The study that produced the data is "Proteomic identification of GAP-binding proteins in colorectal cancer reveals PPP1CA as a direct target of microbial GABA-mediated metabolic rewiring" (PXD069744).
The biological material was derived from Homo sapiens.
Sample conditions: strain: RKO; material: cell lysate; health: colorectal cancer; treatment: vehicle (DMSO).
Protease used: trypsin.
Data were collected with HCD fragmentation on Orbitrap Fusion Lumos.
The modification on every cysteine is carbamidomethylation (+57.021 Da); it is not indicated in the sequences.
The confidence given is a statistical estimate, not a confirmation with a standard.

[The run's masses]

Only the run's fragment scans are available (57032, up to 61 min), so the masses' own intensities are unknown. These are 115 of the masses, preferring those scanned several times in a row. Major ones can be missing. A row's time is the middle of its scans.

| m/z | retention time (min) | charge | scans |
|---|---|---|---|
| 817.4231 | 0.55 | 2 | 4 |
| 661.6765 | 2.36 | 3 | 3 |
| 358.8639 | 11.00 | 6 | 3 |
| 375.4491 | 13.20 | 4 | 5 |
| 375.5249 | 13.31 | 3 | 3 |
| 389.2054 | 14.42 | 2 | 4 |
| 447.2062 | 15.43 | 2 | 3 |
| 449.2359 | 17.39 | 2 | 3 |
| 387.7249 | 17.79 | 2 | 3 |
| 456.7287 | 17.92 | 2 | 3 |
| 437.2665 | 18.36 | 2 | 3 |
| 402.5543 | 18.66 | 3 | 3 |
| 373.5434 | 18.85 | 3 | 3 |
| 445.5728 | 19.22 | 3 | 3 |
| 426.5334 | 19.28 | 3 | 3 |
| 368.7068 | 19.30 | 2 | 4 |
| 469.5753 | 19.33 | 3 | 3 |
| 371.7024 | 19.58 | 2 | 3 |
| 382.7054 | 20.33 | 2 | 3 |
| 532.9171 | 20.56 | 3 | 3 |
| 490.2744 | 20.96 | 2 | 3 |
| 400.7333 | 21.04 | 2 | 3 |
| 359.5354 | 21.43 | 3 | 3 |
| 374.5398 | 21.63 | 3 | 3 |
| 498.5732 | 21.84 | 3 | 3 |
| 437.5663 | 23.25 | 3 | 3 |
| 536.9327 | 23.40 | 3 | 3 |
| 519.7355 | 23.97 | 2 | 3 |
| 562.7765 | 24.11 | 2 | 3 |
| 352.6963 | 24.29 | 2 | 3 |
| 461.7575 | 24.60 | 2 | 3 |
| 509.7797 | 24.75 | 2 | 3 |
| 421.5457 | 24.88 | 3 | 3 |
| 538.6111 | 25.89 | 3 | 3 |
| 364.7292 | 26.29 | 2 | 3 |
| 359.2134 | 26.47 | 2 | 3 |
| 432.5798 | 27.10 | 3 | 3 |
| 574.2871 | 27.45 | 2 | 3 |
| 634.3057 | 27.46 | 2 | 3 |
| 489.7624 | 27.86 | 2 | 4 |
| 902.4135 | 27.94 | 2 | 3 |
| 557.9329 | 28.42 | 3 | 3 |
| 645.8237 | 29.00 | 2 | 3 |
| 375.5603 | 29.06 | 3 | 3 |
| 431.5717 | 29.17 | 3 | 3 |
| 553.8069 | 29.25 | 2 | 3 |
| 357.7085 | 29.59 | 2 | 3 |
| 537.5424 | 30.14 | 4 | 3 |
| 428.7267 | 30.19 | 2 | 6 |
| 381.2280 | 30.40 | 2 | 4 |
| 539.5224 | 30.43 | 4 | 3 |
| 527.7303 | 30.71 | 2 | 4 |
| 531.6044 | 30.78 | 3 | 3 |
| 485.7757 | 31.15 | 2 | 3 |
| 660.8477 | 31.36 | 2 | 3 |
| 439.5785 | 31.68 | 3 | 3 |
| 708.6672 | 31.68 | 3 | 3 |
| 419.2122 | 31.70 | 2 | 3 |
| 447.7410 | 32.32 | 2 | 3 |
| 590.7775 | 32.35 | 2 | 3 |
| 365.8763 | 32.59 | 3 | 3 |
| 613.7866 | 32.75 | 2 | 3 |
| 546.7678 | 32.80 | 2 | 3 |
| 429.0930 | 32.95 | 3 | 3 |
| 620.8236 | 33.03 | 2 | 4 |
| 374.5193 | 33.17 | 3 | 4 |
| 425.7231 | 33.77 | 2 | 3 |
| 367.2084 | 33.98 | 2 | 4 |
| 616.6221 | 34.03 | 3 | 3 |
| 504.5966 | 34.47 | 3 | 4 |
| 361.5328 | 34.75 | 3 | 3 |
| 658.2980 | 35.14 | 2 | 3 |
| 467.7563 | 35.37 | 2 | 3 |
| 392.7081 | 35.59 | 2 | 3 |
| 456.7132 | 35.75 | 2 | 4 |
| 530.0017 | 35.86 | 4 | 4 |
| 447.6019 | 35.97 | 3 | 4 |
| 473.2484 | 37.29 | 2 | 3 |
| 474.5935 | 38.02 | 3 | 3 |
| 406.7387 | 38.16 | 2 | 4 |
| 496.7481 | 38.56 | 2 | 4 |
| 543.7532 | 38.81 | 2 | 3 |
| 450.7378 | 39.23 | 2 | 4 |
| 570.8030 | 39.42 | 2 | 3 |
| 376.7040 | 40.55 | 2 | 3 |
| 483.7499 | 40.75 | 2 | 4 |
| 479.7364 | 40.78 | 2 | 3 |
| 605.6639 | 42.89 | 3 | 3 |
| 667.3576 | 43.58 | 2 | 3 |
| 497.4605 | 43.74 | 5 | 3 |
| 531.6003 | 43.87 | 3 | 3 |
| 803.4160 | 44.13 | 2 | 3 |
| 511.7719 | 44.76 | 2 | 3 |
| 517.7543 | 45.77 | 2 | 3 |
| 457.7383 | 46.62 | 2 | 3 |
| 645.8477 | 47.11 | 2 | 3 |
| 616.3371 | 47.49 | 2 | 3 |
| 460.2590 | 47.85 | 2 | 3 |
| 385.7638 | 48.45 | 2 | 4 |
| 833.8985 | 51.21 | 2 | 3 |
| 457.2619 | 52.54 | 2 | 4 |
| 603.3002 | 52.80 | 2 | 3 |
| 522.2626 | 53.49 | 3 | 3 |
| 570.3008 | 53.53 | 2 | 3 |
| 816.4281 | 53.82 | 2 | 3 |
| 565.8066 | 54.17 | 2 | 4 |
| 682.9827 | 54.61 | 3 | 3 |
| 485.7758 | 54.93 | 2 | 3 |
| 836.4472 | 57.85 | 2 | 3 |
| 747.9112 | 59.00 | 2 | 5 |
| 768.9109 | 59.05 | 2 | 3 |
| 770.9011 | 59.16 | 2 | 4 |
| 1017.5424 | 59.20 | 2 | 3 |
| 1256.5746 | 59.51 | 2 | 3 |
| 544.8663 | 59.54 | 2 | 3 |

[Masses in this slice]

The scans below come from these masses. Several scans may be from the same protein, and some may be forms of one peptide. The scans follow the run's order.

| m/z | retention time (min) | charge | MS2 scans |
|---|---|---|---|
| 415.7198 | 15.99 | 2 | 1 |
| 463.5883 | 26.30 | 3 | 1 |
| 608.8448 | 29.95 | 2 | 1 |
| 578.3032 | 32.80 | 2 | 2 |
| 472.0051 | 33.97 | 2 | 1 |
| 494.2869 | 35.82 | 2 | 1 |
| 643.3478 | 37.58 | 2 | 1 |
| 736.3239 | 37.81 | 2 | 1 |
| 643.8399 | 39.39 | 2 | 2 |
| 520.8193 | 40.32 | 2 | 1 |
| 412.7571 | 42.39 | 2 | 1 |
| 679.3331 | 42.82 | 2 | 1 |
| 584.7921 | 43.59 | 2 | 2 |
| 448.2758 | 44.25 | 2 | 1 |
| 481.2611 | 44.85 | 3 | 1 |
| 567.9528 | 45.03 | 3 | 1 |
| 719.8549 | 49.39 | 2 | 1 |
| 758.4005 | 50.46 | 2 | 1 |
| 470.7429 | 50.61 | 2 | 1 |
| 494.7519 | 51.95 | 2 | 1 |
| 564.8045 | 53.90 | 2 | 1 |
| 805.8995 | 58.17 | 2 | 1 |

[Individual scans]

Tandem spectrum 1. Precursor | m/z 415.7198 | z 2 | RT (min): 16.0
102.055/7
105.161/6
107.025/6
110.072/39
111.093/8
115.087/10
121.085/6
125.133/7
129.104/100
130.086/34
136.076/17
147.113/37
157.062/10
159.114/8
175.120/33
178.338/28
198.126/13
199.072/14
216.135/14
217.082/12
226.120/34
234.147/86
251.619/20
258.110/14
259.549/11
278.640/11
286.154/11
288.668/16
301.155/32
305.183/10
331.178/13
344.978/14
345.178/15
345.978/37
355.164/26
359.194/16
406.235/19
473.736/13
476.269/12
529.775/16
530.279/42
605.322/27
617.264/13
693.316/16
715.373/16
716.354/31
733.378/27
Peaks accounted for: y(1) +K 147.113 | y(2) +S 234.147 | y(4) +LE 476.269 | y(5) +E 605.322 | y(6) +Q 733.378 | b(2) +PQ 226.120 | b(3) +E 355.164 | y(1)-H2O 129.104 | y(1)-NH3 130.086 | y(2)-H2O 216.135 | y(3)-H2O 345.178 | y(6)-H2O 715.373 | y(6)-NH3 716.354 | a(2) 198.126 | imm(E) 102.055
Likeliest peptide: PQELESK (98%)

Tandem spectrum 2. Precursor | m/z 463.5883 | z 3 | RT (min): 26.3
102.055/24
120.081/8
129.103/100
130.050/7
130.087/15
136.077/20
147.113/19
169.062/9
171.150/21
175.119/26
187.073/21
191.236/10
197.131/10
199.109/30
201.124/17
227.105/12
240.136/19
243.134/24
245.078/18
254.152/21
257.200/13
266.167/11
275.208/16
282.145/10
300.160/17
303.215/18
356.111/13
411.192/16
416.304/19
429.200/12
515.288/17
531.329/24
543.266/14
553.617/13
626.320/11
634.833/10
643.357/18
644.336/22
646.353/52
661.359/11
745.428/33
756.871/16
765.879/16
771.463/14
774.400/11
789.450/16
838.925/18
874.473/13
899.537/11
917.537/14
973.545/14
Peaks accounted for: y(1) +R 175.119 | y(2) +K 303.215 | y(3) +I 416.304 | y(4) +D 531.329 | y(4)^2 266.167 | y(5) +D 646.353 | y(6) +V 745.428 | y(7) +Q(+0.98) 874.473 | y(8) +V 973.545 | b(5) 515.288 | b(6) +Q(+0.98) 644.336 | b(6)-H2O 626.320 | imm(E) 102.055
Likeliest peptide: KGTEVQ(+0.98)VDDIKR (99%)

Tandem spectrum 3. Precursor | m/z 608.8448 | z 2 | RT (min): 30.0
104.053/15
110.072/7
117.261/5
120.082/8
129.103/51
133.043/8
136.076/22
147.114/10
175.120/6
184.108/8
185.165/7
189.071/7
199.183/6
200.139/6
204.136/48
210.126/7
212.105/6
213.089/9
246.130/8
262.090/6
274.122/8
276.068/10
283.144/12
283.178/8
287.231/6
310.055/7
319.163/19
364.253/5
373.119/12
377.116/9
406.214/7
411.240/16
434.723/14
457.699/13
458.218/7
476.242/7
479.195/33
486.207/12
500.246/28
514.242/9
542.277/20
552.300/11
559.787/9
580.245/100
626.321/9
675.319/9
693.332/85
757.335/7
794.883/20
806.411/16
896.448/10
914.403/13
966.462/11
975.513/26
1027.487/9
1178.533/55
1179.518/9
Peaks accounted for: no ion series assigned
Likeliest peptide: not identified

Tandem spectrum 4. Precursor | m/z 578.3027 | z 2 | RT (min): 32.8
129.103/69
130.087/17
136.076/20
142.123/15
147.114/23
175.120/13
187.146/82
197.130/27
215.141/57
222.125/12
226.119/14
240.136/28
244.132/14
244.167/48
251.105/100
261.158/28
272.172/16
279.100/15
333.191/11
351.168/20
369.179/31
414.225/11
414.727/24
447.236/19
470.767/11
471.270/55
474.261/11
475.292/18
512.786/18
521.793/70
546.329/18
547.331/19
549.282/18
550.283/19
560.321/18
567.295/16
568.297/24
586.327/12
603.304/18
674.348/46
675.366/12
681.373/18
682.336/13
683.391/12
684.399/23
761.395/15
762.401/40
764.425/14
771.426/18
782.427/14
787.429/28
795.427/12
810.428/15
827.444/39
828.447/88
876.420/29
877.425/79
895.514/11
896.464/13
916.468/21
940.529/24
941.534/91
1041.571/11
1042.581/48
Peaks accounted for: y(1) +K 147.114 | y(2) +P 244.167 | y(4) +TE 474.261 | y(5) +E 603.304 | y(6) +A 674.348 | y(7) +L 787.429 | y(8) +E 916.468 | b(2) +(-17.03)-QK 240.136 | b(3) +E 369.179 | b(6) +LAE 682.336 | y(1)-H2O 129.103 | y(1)-NH3 130.087 | b(2)-H2O 222.125 | b(3)-H2O 351.168
Likeliest peptide: (-17.03)-QKELAETEPK (99%)
Apparently also in the isolation window: DYDSNLNASR/2 at m/z 577.76, with y(1) 175.120 | b(2) 279.100 | y(3) 333.191 | y(4) 447.236 | y(5) 560.321 | y(7) 761.395 | y(8) 876.420

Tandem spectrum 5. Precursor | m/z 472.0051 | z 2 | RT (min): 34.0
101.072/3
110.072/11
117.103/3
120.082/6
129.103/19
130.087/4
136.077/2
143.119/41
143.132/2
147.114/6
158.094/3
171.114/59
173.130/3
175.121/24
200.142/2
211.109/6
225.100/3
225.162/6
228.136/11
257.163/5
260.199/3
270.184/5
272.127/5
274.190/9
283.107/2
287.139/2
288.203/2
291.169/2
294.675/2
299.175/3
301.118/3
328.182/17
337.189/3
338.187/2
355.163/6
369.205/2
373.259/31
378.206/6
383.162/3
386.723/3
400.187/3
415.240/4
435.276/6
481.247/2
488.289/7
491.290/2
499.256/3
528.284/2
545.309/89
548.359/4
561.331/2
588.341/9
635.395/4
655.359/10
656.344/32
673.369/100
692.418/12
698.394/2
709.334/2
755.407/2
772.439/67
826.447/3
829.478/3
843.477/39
Peaks accounted for: no ion series assigned
Likeliest peptide: unknown

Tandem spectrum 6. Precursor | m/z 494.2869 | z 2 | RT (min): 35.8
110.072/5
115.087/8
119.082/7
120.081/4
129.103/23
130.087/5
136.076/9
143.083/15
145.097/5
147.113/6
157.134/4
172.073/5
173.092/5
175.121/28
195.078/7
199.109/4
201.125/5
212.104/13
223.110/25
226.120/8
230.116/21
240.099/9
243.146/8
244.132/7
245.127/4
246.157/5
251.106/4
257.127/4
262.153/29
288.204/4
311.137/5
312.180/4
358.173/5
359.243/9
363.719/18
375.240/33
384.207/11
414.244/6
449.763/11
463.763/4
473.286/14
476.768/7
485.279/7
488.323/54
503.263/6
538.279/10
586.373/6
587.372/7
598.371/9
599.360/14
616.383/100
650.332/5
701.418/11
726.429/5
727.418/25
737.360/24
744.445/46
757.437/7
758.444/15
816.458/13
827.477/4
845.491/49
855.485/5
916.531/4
Peaks accounted for: y(1) +R 175.121 | y(2) +S 262.153 | y(3) +L 375.240 | y(4) +L 488.323 | y(5) +Q 616.383 | y(6) +Q 744.445 | y(7) +T 845.491 | y(8) +A 916.531 | b(2) +AA 143.083 | b(3) +T 244.132 | y(2)-NH3 245.127 | y(5)-H2O 598.371 | y(5)-NH3 599.360 | y(6)-H2O 726.429 | y(6)-NH3 727.418 | y(6)-H2O^2 363.719 | y(7)-H2O 827.477 | y(7)-H2O^2 414.244 | y(8)-H2O^2 449.763 | b(3)-H2O 226.120 | a(2) 115.087 | precursor-H2O^2 485.279 | internal-AT-CO 145.097 | internal-AT 173.092 | internal-LS 201.125 | internal-TQ-H2O 212.104 | internal-TQ 230.116 | internal-QQ 257.127 | internal-TQQ 358.173
Likeliest peptide: AATQQLLSR (99%)

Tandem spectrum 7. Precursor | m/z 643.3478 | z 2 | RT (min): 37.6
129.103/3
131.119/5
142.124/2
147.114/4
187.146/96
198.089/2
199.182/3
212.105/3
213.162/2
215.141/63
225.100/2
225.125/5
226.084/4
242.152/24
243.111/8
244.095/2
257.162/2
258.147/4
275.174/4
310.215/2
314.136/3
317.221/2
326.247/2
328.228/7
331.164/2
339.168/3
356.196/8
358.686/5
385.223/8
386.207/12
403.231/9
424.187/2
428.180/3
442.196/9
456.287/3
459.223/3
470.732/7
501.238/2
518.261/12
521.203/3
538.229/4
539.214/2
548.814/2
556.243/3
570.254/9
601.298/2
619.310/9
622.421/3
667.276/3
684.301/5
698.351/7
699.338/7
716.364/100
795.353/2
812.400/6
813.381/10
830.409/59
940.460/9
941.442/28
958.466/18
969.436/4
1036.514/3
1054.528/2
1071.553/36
Peaks accounted for: y(1) +K 147.114 | y(2) +Q 275.174 | y(3) +Q 403.231 | y(4) +D 518.261 | y(5) +T 619.310 | y(6) +P 716.364 | y(6)^2 358.686 | y(7) +N 830.409 | y(8) +Q 958.466 | y(9) +I 1071.553 | b(2) +TI 215.141 | b(3) +I 328.228 | b(4) +Q 456.287 | y(1)-H2O 129.103 | y(2)-H2O 257.162 | y(2)-NH3 258.147 | y(3)-H2O 385.223 | y(3)-NH3 386.207 | y(4)-NH3 501.238 | y(5)-H2O 601.298 | y(6)-H2O 698.351 | y(6)-NH3 699.338 | y(7)-H2O 812.400 | y(7)-NH3 813.381 | y(8)-H2O 940.460 | y(8)-NH3 941.442 | y(8)-H2O^2 470.732 | y(9)-NH3 1054.528 | b(3)-H2O 310.215 | a(2) 187.146 | internal-NP 212.105 | internal-IQ 242.152 | internal-QN 243.111 | internal-DQ 244.095 | internal-PTD 314.136 | internal-IQN 356.196 | internal-NPTD 428.180 | internal-PTDQ 442.196 | internal-PTDQQ 570.254
Likeliest peptide: TIIQNPTDQQK (99%)

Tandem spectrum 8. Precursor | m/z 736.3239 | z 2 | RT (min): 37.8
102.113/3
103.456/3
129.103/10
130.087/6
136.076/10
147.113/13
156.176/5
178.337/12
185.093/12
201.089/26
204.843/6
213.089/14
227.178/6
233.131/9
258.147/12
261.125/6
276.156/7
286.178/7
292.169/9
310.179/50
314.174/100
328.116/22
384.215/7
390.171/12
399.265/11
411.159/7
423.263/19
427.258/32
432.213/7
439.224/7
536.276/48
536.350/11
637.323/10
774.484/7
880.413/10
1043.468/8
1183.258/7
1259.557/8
Peaks accounted for: y(1) +K 147.113 | y(2) +E 276.156 | y(3) +Y 439.224 | y(4) +P 536.276 | y(5) +T 637.323 | y(7) +NE 880.413 | y(8) +Y 1043.468 | y(10) +DT 1259.557 | b(2) +PD 213.089 | b(3) +D 328.116 | y(1)-H2O 129.103 | y(1)-NH3 130.087 | y(2)-H2O 258.147 | b(4)-H2O 411.159 | a(2) 185.093 | internal-PYE 390.171 | imm(Y) 136.076
Likeliest peptide: PDDTYNETPYEK (99%)

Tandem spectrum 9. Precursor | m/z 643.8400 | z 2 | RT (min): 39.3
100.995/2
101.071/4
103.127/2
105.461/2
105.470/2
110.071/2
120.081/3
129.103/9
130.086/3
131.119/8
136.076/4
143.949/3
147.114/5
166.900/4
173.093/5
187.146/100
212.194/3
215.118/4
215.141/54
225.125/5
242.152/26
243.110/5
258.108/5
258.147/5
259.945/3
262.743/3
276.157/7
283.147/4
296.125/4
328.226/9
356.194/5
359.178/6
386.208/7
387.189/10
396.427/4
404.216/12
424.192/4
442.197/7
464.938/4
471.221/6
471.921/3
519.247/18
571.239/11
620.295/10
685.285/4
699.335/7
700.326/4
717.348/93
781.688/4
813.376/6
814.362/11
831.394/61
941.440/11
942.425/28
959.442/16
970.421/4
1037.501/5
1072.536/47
Against scan 7, this peptide measures about 0.98 Da heavier. Recurring here: that scan's b(2), b(3) and y(1). Shifted by that mass: scan 7's y(2) to 276.157, y(3) to 404.216, y(4) to 519.247, y(5) to 620.295, y(6) to 717.348.
Peaks accounted for: y(1) +K 147.114 | y(2) +Q(+0.98) 276.157 | y(3) +Q 404.216 | y(4) +D 519.247 | y(5) +T 620.295 | y(6) +P 717.348 | y(6)^2 359.178 | y(7) +N 831.394 | y(8) +Q 959.442 | y(9) +I 1072.536 | b(2) +TI 215.141 | b(3) +I 328.226 | y(1)-H2O 129.103 | y(1)-NH3 130.086 | y(2)-H2O 258.147 | y(3)-H2O 386.208 | y(3)-NH3 387.189 | y(6)-H2O 699.335 | y(6)-NH3 700.326 | y(7)-H2O 813.376 | y(7)-NH3 814.362 | y(8)-H2O 941.440 | y(8)-NH3 942.425 | y(8)-H2O^2 471.221 | a(2) 187.146 | internal-IQ 242.152 | internal-QN 243.110 | internal-IQN 356.194 | internal-PTDQ 442.197 | internal-PTDQQ(+0.98) 571.239 | imm(Q) 101.071
Likeliest peptide: TIIQNPTDQQ(+0.98)K (98%)

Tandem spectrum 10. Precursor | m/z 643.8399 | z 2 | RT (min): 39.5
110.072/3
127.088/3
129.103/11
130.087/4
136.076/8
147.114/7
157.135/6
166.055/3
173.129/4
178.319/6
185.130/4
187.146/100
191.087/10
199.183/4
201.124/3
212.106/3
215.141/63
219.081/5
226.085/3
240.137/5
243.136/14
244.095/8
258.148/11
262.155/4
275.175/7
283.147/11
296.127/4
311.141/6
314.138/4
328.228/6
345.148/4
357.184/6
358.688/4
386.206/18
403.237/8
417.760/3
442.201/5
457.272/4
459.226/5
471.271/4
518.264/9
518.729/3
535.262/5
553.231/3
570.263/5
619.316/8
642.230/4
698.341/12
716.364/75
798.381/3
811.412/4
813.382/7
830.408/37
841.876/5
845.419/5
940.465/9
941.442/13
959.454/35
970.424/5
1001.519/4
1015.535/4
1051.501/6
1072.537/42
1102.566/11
The same precursor as scan 9 and at about the same time. A modification may sit on another residue here, which would move the fragments between the two sites. Shared peaks include scan 9's b(2), b(3), y(1), y(8) and y(9).
Peaks accounted for: y(1) +K 147.114 | y(2) +Q 275.175 | y(3) +Q 403.237 | y(4) +D 518.264 | y(5) +T 619.316 | y(6) +P 716.364 | y(6)^2 358.688 | y(7) +N 830.408 | y(8) +Q(+0.98) 959.454 | y(9) +I 1072.537 | b(2) +TI 215.141 | b(3) +I 328.228 | b(4) +Q(+0.98) 457.272 | y(1)-H2O 129.103 | y(1)-NH3 130.087 | y(2)-NH3 258.148 | y(3)-NH3 386.206 | y(7)-NH3 813.382 | y(8)-H2O 941.442 | a(2) 187.146 | internal-NP 212.106 | internal-IQ(+0.98) 243.136 | internal-Q(+0.98)N 244.095 | internal-PTD-H2O 296.127 | internal-PTD 314.138 | internal-IQ(+0.98)N 357.184 | internal-Q(+0.98)NPT 442.201 | internal-PTDQQ 570.263
Likeliest peptide: TIIQ(+0.98)NPTDQQK (99%)

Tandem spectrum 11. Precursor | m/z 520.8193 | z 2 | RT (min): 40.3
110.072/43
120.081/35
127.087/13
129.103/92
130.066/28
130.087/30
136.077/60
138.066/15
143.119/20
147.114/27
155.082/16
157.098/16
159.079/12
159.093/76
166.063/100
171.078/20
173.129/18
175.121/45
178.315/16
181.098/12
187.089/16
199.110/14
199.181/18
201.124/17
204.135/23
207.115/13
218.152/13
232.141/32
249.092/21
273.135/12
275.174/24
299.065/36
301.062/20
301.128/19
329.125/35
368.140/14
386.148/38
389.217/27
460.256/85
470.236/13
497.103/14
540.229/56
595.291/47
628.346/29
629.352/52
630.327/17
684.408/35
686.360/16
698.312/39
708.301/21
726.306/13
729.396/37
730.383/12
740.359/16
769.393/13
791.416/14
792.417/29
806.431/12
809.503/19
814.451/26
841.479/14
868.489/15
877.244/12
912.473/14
Peaks accounted for: y(1) +R 175.121 | y(2) +G 232.141 | y(6) 684.408 | b(2) +SI 201.124 | b(7) 809.503 | b(5)-H2O^2 275.174 | a(2) 173.129
Likeliest peptide: SIRPLLEGR (45%)

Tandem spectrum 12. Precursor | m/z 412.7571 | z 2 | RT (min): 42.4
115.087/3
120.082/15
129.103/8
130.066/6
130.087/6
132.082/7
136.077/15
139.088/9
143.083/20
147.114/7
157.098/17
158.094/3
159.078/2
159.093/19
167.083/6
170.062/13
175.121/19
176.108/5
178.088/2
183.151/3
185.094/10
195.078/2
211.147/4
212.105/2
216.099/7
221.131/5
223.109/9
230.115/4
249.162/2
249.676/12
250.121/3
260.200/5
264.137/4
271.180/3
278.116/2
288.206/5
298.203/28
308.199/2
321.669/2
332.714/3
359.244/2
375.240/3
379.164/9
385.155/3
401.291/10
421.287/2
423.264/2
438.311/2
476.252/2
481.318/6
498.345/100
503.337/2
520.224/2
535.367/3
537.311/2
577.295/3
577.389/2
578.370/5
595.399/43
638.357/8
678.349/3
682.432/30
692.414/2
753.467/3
Peaks accounted for: y(1) +R 175.121 | y(2) +L 288.206 | y(3) +L 401.291 | y(4) +P 498.345 | y(4)^2 249.676 | y(5) +P 595.399 | y(5)^2 298.203 | y(6) +S 682.432 | y(7) +A 753.467 | b(2) +AA 143.083 | b(3) +S 230.115 | b(6) +PPL 537.311 | y(1)-NH3 158.094 | y(2)-NH3 271.180 | y(4)-NH3 481.318 | y(5)-NH3 578.370 | y(6)-H2O^2 332.714 | b(3)-H2O 212.105 | a(2) 115.087 | internal-SP-CO 157.098 | internal-AS 159.078 | internal-SP-H2O 167.083 | internal-PL-CO 183.151 | internal-SP 185.094 | internal-PL 211.147 | internal-PPL 308.199 | internal-PPLL 421.287
Likeliest peptide: AASPPLLR (99%)

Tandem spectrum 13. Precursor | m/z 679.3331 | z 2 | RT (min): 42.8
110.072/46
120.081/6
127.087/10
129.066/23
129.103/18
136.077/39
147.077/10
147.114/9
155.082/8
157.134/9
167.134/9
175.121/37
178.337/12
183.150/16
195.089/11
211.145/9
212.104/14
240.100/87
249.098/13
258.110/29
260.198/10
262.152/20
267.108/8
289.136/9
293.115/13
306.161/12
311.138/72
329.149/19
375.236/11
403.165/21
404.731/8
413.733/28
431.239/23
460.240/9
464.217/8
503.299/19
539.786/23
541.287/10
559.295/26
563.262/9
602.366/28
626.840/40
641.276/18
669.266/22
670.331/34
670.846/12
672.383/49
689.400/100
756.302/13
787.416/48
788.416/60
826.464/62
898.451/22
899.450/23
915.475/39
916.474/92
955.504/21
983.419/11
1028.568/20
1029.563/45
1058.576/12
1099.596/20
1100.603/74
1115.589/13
Peaks accounted for: y(1) +R 175.121 | y(2) +S 262.152 | y(3) +I 375.236 | y(4) +Q 503.299 | y(5) +V 602.366 | y(6) +S 689.400 | y(7) +H 826.464 | y(7)^2 413.733 | y(8) +E 955.504 | b(2) +(-17.03)-QQ 240.100 | b(3) +Y 403.165 | b(5) +EH 669.266 | b(6) +S 756.302 | b(8) +VQ 983.419 | y(6)-NH3 672.383 | y(7)-H2O^2 404.731 | a(2) 212.104 | a(5) 641.276 | precursor-H2O^2 670.331 | imm(H) 110.072 | imm(Y) 136.077
Likeliest peptide: (-17.03)-QQYEHSVQISR (99%)
Apparently also in the isolation window: EQALQDLQQQR/2 at m/z 678.85, with b(2) 258.110 | b(3) 329.149 | y(3) 431.239 | y(6) 787.416 | y(7) 915.475 | y(9) 1099.596

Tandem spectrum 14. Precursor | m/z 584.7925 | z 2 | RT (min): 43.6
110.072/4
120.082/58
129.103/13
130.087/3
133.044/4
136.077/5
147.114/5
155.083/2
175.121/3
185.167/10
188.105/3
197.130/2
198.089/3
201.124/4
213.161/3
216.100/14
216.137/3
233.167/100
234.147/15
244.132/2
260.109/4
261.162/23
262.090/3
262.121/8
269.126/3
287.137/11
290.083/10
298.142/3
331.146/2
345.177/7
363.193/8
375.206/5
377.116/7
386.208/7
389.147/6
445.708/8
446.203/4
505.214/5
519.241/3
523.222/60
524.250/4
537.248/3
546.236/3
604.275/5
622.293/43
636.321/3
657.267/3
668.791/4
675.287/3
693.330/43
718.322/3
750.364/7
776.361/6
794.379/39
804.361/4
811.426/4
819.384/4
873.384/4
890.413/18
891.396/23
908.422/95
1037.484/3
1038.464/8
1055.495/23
Peaks accounted for: y(1) +K 147.114 | y(2) +S 234.147 | y(3) +E 363.193 | y(4) +C 523.222 | y(5) +V 622.293 | y(6) +A 693.330 | y(7) +T 794.379 | y(8) +N 908.422 | y(9) +F 1055.495 | b(2) +LF 261.162 | b(3) +N 375.206 | y(1)-H2O 129.103 | y(1)-NH3 130.087 | y(2)-H2O 216.137 | y(3)-H2O 345.177 | y(4)-H2O 505.214 | y(5)-H2O 604.275 | y(7)-H2O 776.361 | y(8)-H2O 890.413 | y(8)-NH3 891.396 | y(8)-H2O^2 445.708 | y(8)-NH3^2 446.203 | y(9)-H2O 1037.484 | y(9)-NH3 1038.464 | y(9)-H2O^2 519.241 | a(2) 233.167 | internal-NT-CO 188.105 | internal-NT-H2O 198.089 | internal-NT 216.100 | internal-VC 260.109 | internal-CE-CO 262.090 | internal-FN 262.121 | internal-NTA-H2O 269.126 | internal-NTA 287.137 | internal-CE 290.083 | internal-AVC 331.146 | internal-CES 377.116 | internal-NTAV 386.208 | imm(F) 120.082 | imm(C(cam)) 133.044
Likeliest peptide: LFNTAVCESK (99%)

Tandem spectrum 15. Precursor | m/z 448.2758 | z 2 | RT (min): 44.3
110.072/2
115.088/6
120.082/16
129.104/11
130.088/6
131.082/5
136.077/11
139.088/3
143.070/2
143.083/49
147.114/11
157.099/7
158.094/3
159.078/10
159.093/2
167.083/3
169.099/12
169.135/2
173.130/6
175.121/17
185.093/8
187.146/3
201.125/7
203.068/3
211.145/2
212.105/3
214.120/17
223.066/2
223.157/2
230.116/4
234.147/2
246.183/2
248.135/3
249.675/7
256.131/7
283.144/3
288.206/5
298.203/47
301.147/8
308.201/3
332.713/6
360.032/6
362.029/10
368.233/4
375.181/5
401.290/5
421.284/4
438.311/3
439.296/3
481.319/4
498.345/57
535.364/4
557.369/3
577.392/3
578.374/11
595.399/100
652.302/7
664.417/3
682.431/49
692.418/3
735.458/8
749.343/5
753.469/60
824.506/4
Compared with scan 12, this peptide measures about 71.04 Da heavier. Shared peaks include that scan's y(2), y(3), y(4), y(4)^2, y(5), y(5)^2, y(6) and y(7).
Peaks accounted for: y(1) +R 175.121 | y(2) +L 288.206 | y(3) +L 401.290 | y(4) +P 498.345 | y(4)^2 249.675 | y(5) +P 595.399 | y(5)^2 298.203 | y(6) +S 682.431 | y(7) +A 753.469 | y(8) +A 824.506 | b(2) +AA 143.083 | b(3) +A 214.120 | y(1)-NH3 158.094 | y(4)-NH3 481.319 | y(5)-NH3 578.374 | y(6)-H2O 664.417 | y(6)-H2O^2 332.713 | y(7)-H2O 735.458 | y(7)-H2O^2 368.233 | b(4)-H2O 283.144 | a(2) 115.088 | internal-AS-CO 131.082 | internal-SP-CO 157.099 | internal-AS 159.078 | internal-SP-H2O 167.083 | internal-SP 185.093 | internal-PL 211.145 | internal-AAS-H2O 212.105 | internal-AAS 230.116 | internal-ASP 256.131 | internal-PPL 308.201 | internal-PPLL 421.284
Likeliest peptide: AAASPPLLR (99%)

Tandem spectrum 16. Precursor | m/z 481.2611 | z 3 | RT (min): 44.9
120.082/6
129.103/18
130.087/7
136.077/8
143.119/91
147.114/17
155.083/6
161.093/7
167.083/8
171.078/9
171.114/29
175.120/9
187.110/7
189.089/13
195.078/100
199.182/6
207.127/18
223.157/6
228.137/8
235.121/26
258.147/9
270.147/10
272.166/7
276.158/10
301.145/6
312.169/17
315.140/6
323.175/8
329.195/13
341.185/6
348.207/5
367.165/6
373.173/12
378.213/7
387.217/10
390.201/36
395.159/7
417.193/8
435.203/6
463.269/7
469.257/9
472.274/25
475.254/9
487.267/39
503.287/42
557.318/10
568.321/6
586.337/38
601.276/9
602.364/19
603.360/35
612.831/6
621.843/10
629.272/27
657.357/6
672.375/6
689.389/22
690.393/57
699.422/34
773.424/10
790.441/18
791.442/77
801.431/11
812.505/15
Peaks accounted for: y(1) +R 175.120 | y(10)^2 557.318 | y(11)^2 +E 621.843 | y(12)^2 +A 657.357 | y(11)-H2O^2 612.831 | a(3) 301.145 | precursor-H2O^3 475.254 | imm(F) 120.082
Likeliest peptide: QAEALRPFGEAPR (40%); or LARYHRNPTGEK (15%)
Different peptides fit this precursor.

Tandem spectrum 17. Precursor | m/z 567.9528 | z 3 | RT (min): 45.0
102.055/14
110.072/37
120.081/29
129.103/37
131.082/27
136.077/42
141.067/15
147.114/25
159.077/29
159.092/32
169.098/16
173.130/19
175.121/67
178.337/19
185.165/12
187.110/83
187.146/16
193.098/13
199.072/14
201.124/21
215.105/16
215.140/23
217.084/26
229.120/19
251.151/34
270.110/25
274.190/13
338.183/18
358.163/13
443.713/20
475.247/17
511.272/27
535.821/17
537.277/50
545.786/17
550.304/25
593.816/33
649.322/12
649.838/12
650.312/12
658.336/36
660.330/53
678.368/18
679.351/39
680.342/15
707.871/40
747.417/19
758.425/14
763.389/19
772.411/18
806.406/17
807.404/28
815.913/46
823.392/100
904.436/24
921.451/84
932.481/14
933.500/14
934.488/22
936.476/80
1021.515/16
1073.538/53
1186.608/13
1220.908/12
Peaks accounted for: y(1) +R 175.121 | y(2) +Y 338.183 | y(3) +H 475.247 | y(5) +GQ 660.330 | y(6) +Y 823.392 | y(7) +L 936.476 | y(8) +H 1073.538 | y(8)^2 537.277 | y(9) +L 1186.608 | y(9)^2 593.816 | y(10)^2 +Q(+0.98) 658.336 | y(11)^2 +V 707.871 | y(13)^2 +SE 815.913 | b(2) +AS 159.077 | y(12)-H2O^2 763.389 | y(13)-NH3^2 807.404 | b(2)-H2O 141.067 | b(3)-H2O 270.110 | a(2) 131.082 | internal-SE-H2O 199.072 | internal-EV-CO 201.124 | internal-SE 217.084 | internal-EV 229.120 | internal-LH 251.151 | internal-EVQ(+0.98) 358.163 | imm(E) 102.055 | imm(H) 110.072 | imm(Y) 136.077
Likeliest peptide: ASEVQ(+0.98)LHLYGQHYR (99%)

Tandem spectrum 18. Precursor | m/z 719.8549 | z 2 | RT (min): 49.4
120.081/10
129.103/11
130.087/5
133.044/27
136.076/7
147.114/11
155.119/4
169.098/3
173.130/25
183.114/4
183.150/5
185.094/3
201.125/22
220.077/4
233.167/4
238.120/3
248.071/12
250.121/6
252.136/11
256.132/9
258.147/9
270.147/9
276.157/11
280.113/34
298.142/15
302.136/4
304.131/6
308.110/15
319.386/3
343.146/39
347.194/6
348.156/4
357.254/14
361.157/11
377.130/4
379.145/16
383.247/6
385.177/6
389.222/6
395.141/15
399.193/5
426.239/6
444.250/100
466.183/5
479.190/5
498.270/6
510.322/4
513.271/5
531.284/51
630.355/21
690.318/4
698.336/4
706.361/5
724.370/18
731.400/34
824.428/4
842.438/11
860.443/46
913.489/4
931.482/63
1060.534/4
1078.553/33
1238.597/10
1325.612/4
Peaks accounted for: y(1) +K 147.114 | y(2) +E 276.157 | y(3) +A 347.194 | y(4) +P 444.250 | y(5) +S 531.284 | y(6) +V 630.355 | y(7) +T 731.400 | y(8) +Q(+0.98) 860.443 | y(9) +A 931.482 | y(10) +F 1078.553 | y(11) +C 1238.597 | y(12) +S 1325.612 | b(2) +LS 201.125 | b(3) +C 361.157 | y(1)-H2O 129.103 | y(1)-NH3 130.087 | y(2)-H2O 258.147 | y(4)-H2O 426.239 | y(5)-H2O 513.271 | y(8)-H2O 842.438 | y(10)-H2O 1060.534 | b(2)-H2O 183.114 | b(3)-H2O 343.146 | a(2) 173.130 | internal-PA 169.098 | internal-SP 185.094 | internal-SC-CO 220.077 | internal-SPA-H2O 238.120 | internal-SC 248.071 | internal-SPA 256.132 | internal-CF-CO 280.113 | internal-PAE 298.142 | internal-AQ(+0.98)T 302.136 | internal-CF 308.110 | internal-FAQ(+0.98) 348.156 | internal-SCF-H2O 377.130 | internal-CFA 379.145 | internal-SPAE 385.177 | internal-SCF 395.141 | internal-SCFA 466.183 | imm(F) 120.081 | imm(C(cam)) 133.044
Likeliest peptide: LSCFAQ(+0.98)TVSPAEK (99%)

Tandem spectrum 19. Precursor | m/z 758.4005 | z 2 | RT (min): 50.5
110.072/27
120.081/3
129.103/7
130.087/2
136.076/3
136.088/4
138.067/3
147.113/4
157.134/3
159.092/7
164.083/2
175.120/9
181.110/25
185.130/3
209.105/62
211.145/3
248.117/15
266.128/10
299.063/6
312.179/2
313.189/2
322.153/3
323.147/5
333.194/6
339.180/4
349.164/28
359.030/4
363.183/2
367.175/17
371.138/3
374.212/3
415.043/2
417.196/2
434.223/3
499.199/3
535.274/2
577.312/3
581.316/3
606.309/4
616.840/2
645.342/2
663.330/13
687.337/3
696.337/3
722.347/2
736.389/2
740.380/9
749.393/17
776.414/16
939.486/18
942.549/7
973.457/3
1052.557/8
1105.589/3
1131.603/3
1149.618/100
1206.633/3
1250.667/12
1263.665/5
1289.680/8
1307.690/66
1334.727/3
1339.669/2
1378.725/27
Peaks accounted for: y(1) +R 175.120 | y(3) +GM 363.183 | y(4) +A 434.223 | y(5) +T 535.274 | y(6) +A 606.309 | y(7) +G 663.330 | y(8) +L 776.414 | y(9) +Y 939.486 | y(10) +L 1052.557 | y(11) +P 1149.618 | y(12) +T 1250.667 | y(13) +G 1307.690 | y(14) +A 1378.725 | b(2) +HA 209.105 | b(3) +G 266.128 | b(4) +T 367.175 | b(6) +PL 577.312 | b(7) +Y 740.380 | y(4)-NH3 417.196 | y(11)-H2O 1131.603 | y(13)-H2O 1289.680 | y(13)-H2O^2 645.342 | b(3)-H2O 248.117 | b(4)-H2O 349.164 | a(2) 181.110 | a(4) 339.180 | precursor-H2O^2 749.393 | internal-PL 211.145 | internal-PLY 374.212 | imm(H) 110.072 | imm(Y) 136.076
Likeliest peptide: HAGTPLYLGATAGMR (99%)

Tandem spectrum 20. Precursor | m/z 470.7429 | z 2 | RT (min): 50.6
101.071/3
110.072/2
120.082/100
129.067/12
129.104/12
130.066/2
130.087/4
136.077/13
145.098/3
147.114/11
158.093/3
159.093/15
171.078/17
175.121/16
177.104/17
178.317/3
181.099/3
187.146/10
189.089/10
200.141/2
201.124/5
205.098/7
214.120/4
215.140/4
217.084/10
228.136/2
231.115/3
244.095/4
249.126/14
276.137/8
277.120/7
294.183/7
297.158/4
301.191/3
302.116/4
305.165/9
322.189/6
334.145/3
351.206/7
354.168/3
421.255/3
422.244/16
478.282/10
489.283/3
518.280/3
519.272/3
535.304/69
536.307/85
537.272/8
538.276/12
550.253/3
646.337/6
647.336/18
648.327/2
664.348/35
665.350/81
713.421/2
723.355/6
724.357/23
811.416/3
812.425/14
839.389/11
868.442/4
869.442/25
Peaks accounted for: y(1) +R 175.121 | y(2) +F 322.189 | y(5) +LDN 664.348 | y(6) +F 811.416 | y(7) +G 868.442 | b(2) +AG 129.067 | b(3) +F 276.137 | y(1)-NH3 158.093 | y(2)-NH3 305.165 | y(5)-H2O 646.337 | a(2) 101.071 | imm(F) 120.082 | y(5)-H2O isotope 647.336 | y(5) isotope 665.350 | y(6) isotope 812.425 | y(7) isotope 869.442
Likeliest peptide: AGFLDNFR at M+1 (98%)

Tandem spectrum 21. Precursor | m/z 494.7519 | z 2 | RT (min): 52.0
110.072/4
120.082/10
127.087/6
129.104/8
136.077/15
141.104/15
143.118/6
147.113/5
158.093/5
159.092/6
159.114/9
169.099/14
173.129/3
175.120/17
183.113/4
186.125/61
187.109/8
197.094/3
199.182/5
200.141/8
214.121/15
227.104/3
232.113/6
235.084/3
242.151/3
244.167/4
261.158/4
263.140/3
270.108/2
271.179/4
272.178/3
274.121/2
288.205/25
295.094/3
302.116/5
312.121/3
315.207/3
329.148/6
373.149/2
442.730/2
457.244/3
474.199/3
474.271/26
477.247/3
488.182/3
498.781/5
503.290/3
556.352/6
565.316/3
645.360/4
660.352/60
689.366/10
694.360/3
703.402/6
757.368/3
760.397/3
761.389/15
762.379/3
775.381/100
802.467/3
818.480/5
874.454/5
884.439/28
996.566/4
Peaks accounted for: y(1) +R 175.120 | y(2) +I 288.205 | y(4) +GE 474.271 | y(5) +W 660.352 | y(6) +D 775.381 | y(7) +V 874.454 | b(2) +NV 214.121 | b(3) +D 329.148 | y(1)-NH3 158.093 | y(2)-NH3 271.179 | y(4)-NH3 457.244 | y(6)-H2O 757.368 | b(2)-NH3 197.094 | b(3)-NH3 312.121 | a(2) 186.125 | internal-DW-CO 274.121 | internal-DW 302.116 | internal-DWGE 488.182 | imm(W) 159.092
Likeliest peptide: NVDWGEIR (99%)

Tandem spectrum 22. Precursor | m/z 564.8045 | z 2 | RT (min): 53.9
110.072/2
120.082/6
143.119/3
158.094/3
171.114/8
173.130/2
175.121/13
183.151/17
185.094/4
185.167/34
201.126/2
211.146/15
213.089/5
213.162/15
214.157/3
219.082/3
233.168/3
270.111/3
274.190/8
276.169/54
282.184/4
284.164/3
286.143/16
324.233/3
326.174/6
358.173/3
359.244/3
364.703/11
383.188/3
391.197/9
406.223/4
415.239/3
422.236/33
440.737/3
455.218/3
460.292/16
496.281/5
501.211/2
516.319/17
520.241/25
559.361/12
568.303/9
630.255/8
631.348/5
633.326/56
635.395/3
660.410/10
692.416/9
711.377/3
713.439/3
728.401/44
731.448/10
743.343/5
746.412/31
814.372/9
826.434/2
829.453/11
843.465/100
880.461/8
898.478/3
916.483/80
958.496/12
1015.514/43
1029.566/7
Peaks accounted for: y(1) +R 175.121 | y(2) +T 276.169 | y(3) +D 391.197 | y(4) +E 520.241 | y(5) +L 633.326 | y(6) +L 746.412 | y(7) +P 843.465 | y(7)^2 422.236 | y(8) +D 958.496 | y(9) +G 1015.514 | b(2) +IG 171.114 | b(3) +D 286.143 | b(5) +PL 496.281 | y(1)-NH3 158.094 | y(6)-H2O 728.401 | y(6)-H2O^2 364.703 | y(7)-NH3 826.434 | a(2) 143.119 | internal-PL-CO 183.151 | internal-DP-CO 185.094 | internal-PL 211.146 | internal-DP 213.089 | internal-GDP 270.111 | internal-PLL 324.233 | internal-DPL 326.174 | internal-PLLED 568.303
Likeliest peptide: IGDPLLEDTR (99%)
Apparently also in the isolation window: FSHEEIAM(+15.99)ATVTALR/3 at m/z 564.62, with y(3) 359.244 | y(4) 460.292 | b(4) 501.211 | y(5) 559.361 | b(5) 630.255 | y(6) 660.410 | y(7) 731.448 | b(6) 743.343

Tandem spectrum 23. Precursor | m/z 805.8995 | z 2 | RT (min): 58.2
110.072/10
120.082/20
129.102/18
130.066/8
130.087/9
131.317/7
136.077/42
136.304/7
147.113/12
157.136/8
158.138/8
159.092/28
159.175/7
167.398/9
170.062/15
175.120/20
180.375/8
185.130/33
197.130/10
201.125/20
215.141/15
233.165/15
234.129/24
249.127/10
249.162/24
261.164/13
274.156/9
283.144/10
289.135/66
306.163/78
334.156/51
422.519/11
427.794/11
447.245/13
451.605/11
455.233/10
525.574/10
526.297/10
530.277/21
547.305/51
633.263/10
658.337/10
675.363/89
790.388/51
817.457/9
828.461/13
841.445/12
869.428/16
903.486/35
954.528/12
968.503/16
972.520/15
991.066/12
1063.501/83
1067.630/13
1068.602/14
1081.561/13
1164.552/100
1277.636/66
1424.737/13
Peaks accounted for: y(1) +R 175.120 | y(4) +PQF 547.305 | y(5) +Q 675.363 | y(6) +N(+0.98) 790.388 | y(7) +I 903.486 | y(8) +C 1063.501 | y(9) +T 1164.552 | y(10) +L 1277.636 | b(2) +WF 334.156 | b(3) +L 447.245 | y(5)-NH3 658.337 | b(4)-H2O 530.277 | a(2) 306.163 | internal-LT-H2O 197.130 | internal-LT 215.141 | imm(F) 120.082 | imm(W) 159.092
Likeliest peptide: WFLTCIN(+0.98)QPQFR (98%)

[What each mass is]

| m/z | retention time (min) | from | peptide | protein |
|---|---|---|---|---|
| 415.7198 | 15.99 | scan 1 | PQELESK | KYAT3 |
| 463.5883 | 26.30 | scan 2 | KGTEVQ(+0.98)VDDIKR | RUVBL2 |
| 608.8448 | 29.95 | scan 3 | unassigned | - |
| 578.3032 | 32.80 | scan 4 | (-17.03)-QKELAETEPK | SMC3 |
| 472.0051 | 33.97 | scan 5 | unassigned | - |
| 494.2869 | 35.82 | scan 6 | AATQQLLSR | ATP5F1A |
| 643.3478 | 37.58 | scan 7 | TIIQNPTDQQK | PA2G4 |
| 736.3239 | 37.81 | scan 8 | PDDTYNETPYEK | RNPEP |
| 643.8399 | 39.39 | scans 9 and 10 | TIIQ(+0.98)NPTDQQK | PA2G4 |
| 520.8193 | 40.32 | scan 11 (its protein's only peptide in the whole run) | SIRPLLEGR (only a guess) | DDX18, if the peptide is right (rests on one peptide) |
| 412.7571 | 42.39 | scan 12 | AASPPLLR | VAT1 |
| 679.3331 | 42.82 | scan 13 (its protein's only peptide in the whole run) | (-17.03)-QQYEHSVQISR | SEC14L2 (rests on one peptide) |
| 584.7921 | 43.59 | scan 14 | LFNTAVCESK | NAA15 |
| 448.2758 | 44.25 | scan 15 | AAASPPLLR | VAT1 |
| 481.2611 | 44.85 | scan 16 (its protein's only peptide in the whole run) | QAEALRPFGEAPR (only a guess) | GPC1, if the peptide is right (rests on one peptide) |
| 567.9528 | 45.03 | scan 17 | ASEVQ(+0.98)LHLYGQHYR | ENTPD2 |
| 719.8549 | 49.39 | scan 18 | LSCFAQ(+0.98)TVSPAEK | FSCN1 |
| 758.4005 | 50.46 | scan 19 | HAGTPLYLGATAGMR | ENTPD2 |
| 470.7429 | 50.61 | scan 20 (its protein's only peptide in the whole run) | AGFLDNFR at M+1 | TMEM50B (rests on one peptide) |
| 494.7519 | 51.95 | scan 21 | NVDWGEIR | GALNT7 |
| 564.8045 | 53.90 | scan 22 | IGDPLLEDTR | ALDH9A1 |
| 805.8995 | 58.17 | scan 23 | WFLTCIN(+0.98)QPQFR | EEF1G |

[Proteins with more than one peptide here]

- Scans 12 and 15: 2 peptides of Synaptic vesicle membrane protein VAT-1 homolog (VAT1, Q99536). These scans cover residues 41-49 of its 393 residues.
- Scans 17 and 19: 2 peptides of Ectonucleoside triphosphate diphosphohydrolase 2 (ENTPD2, Q9Y5L3). These scans cover residues 112-126 and 221-234 of its 495 residues.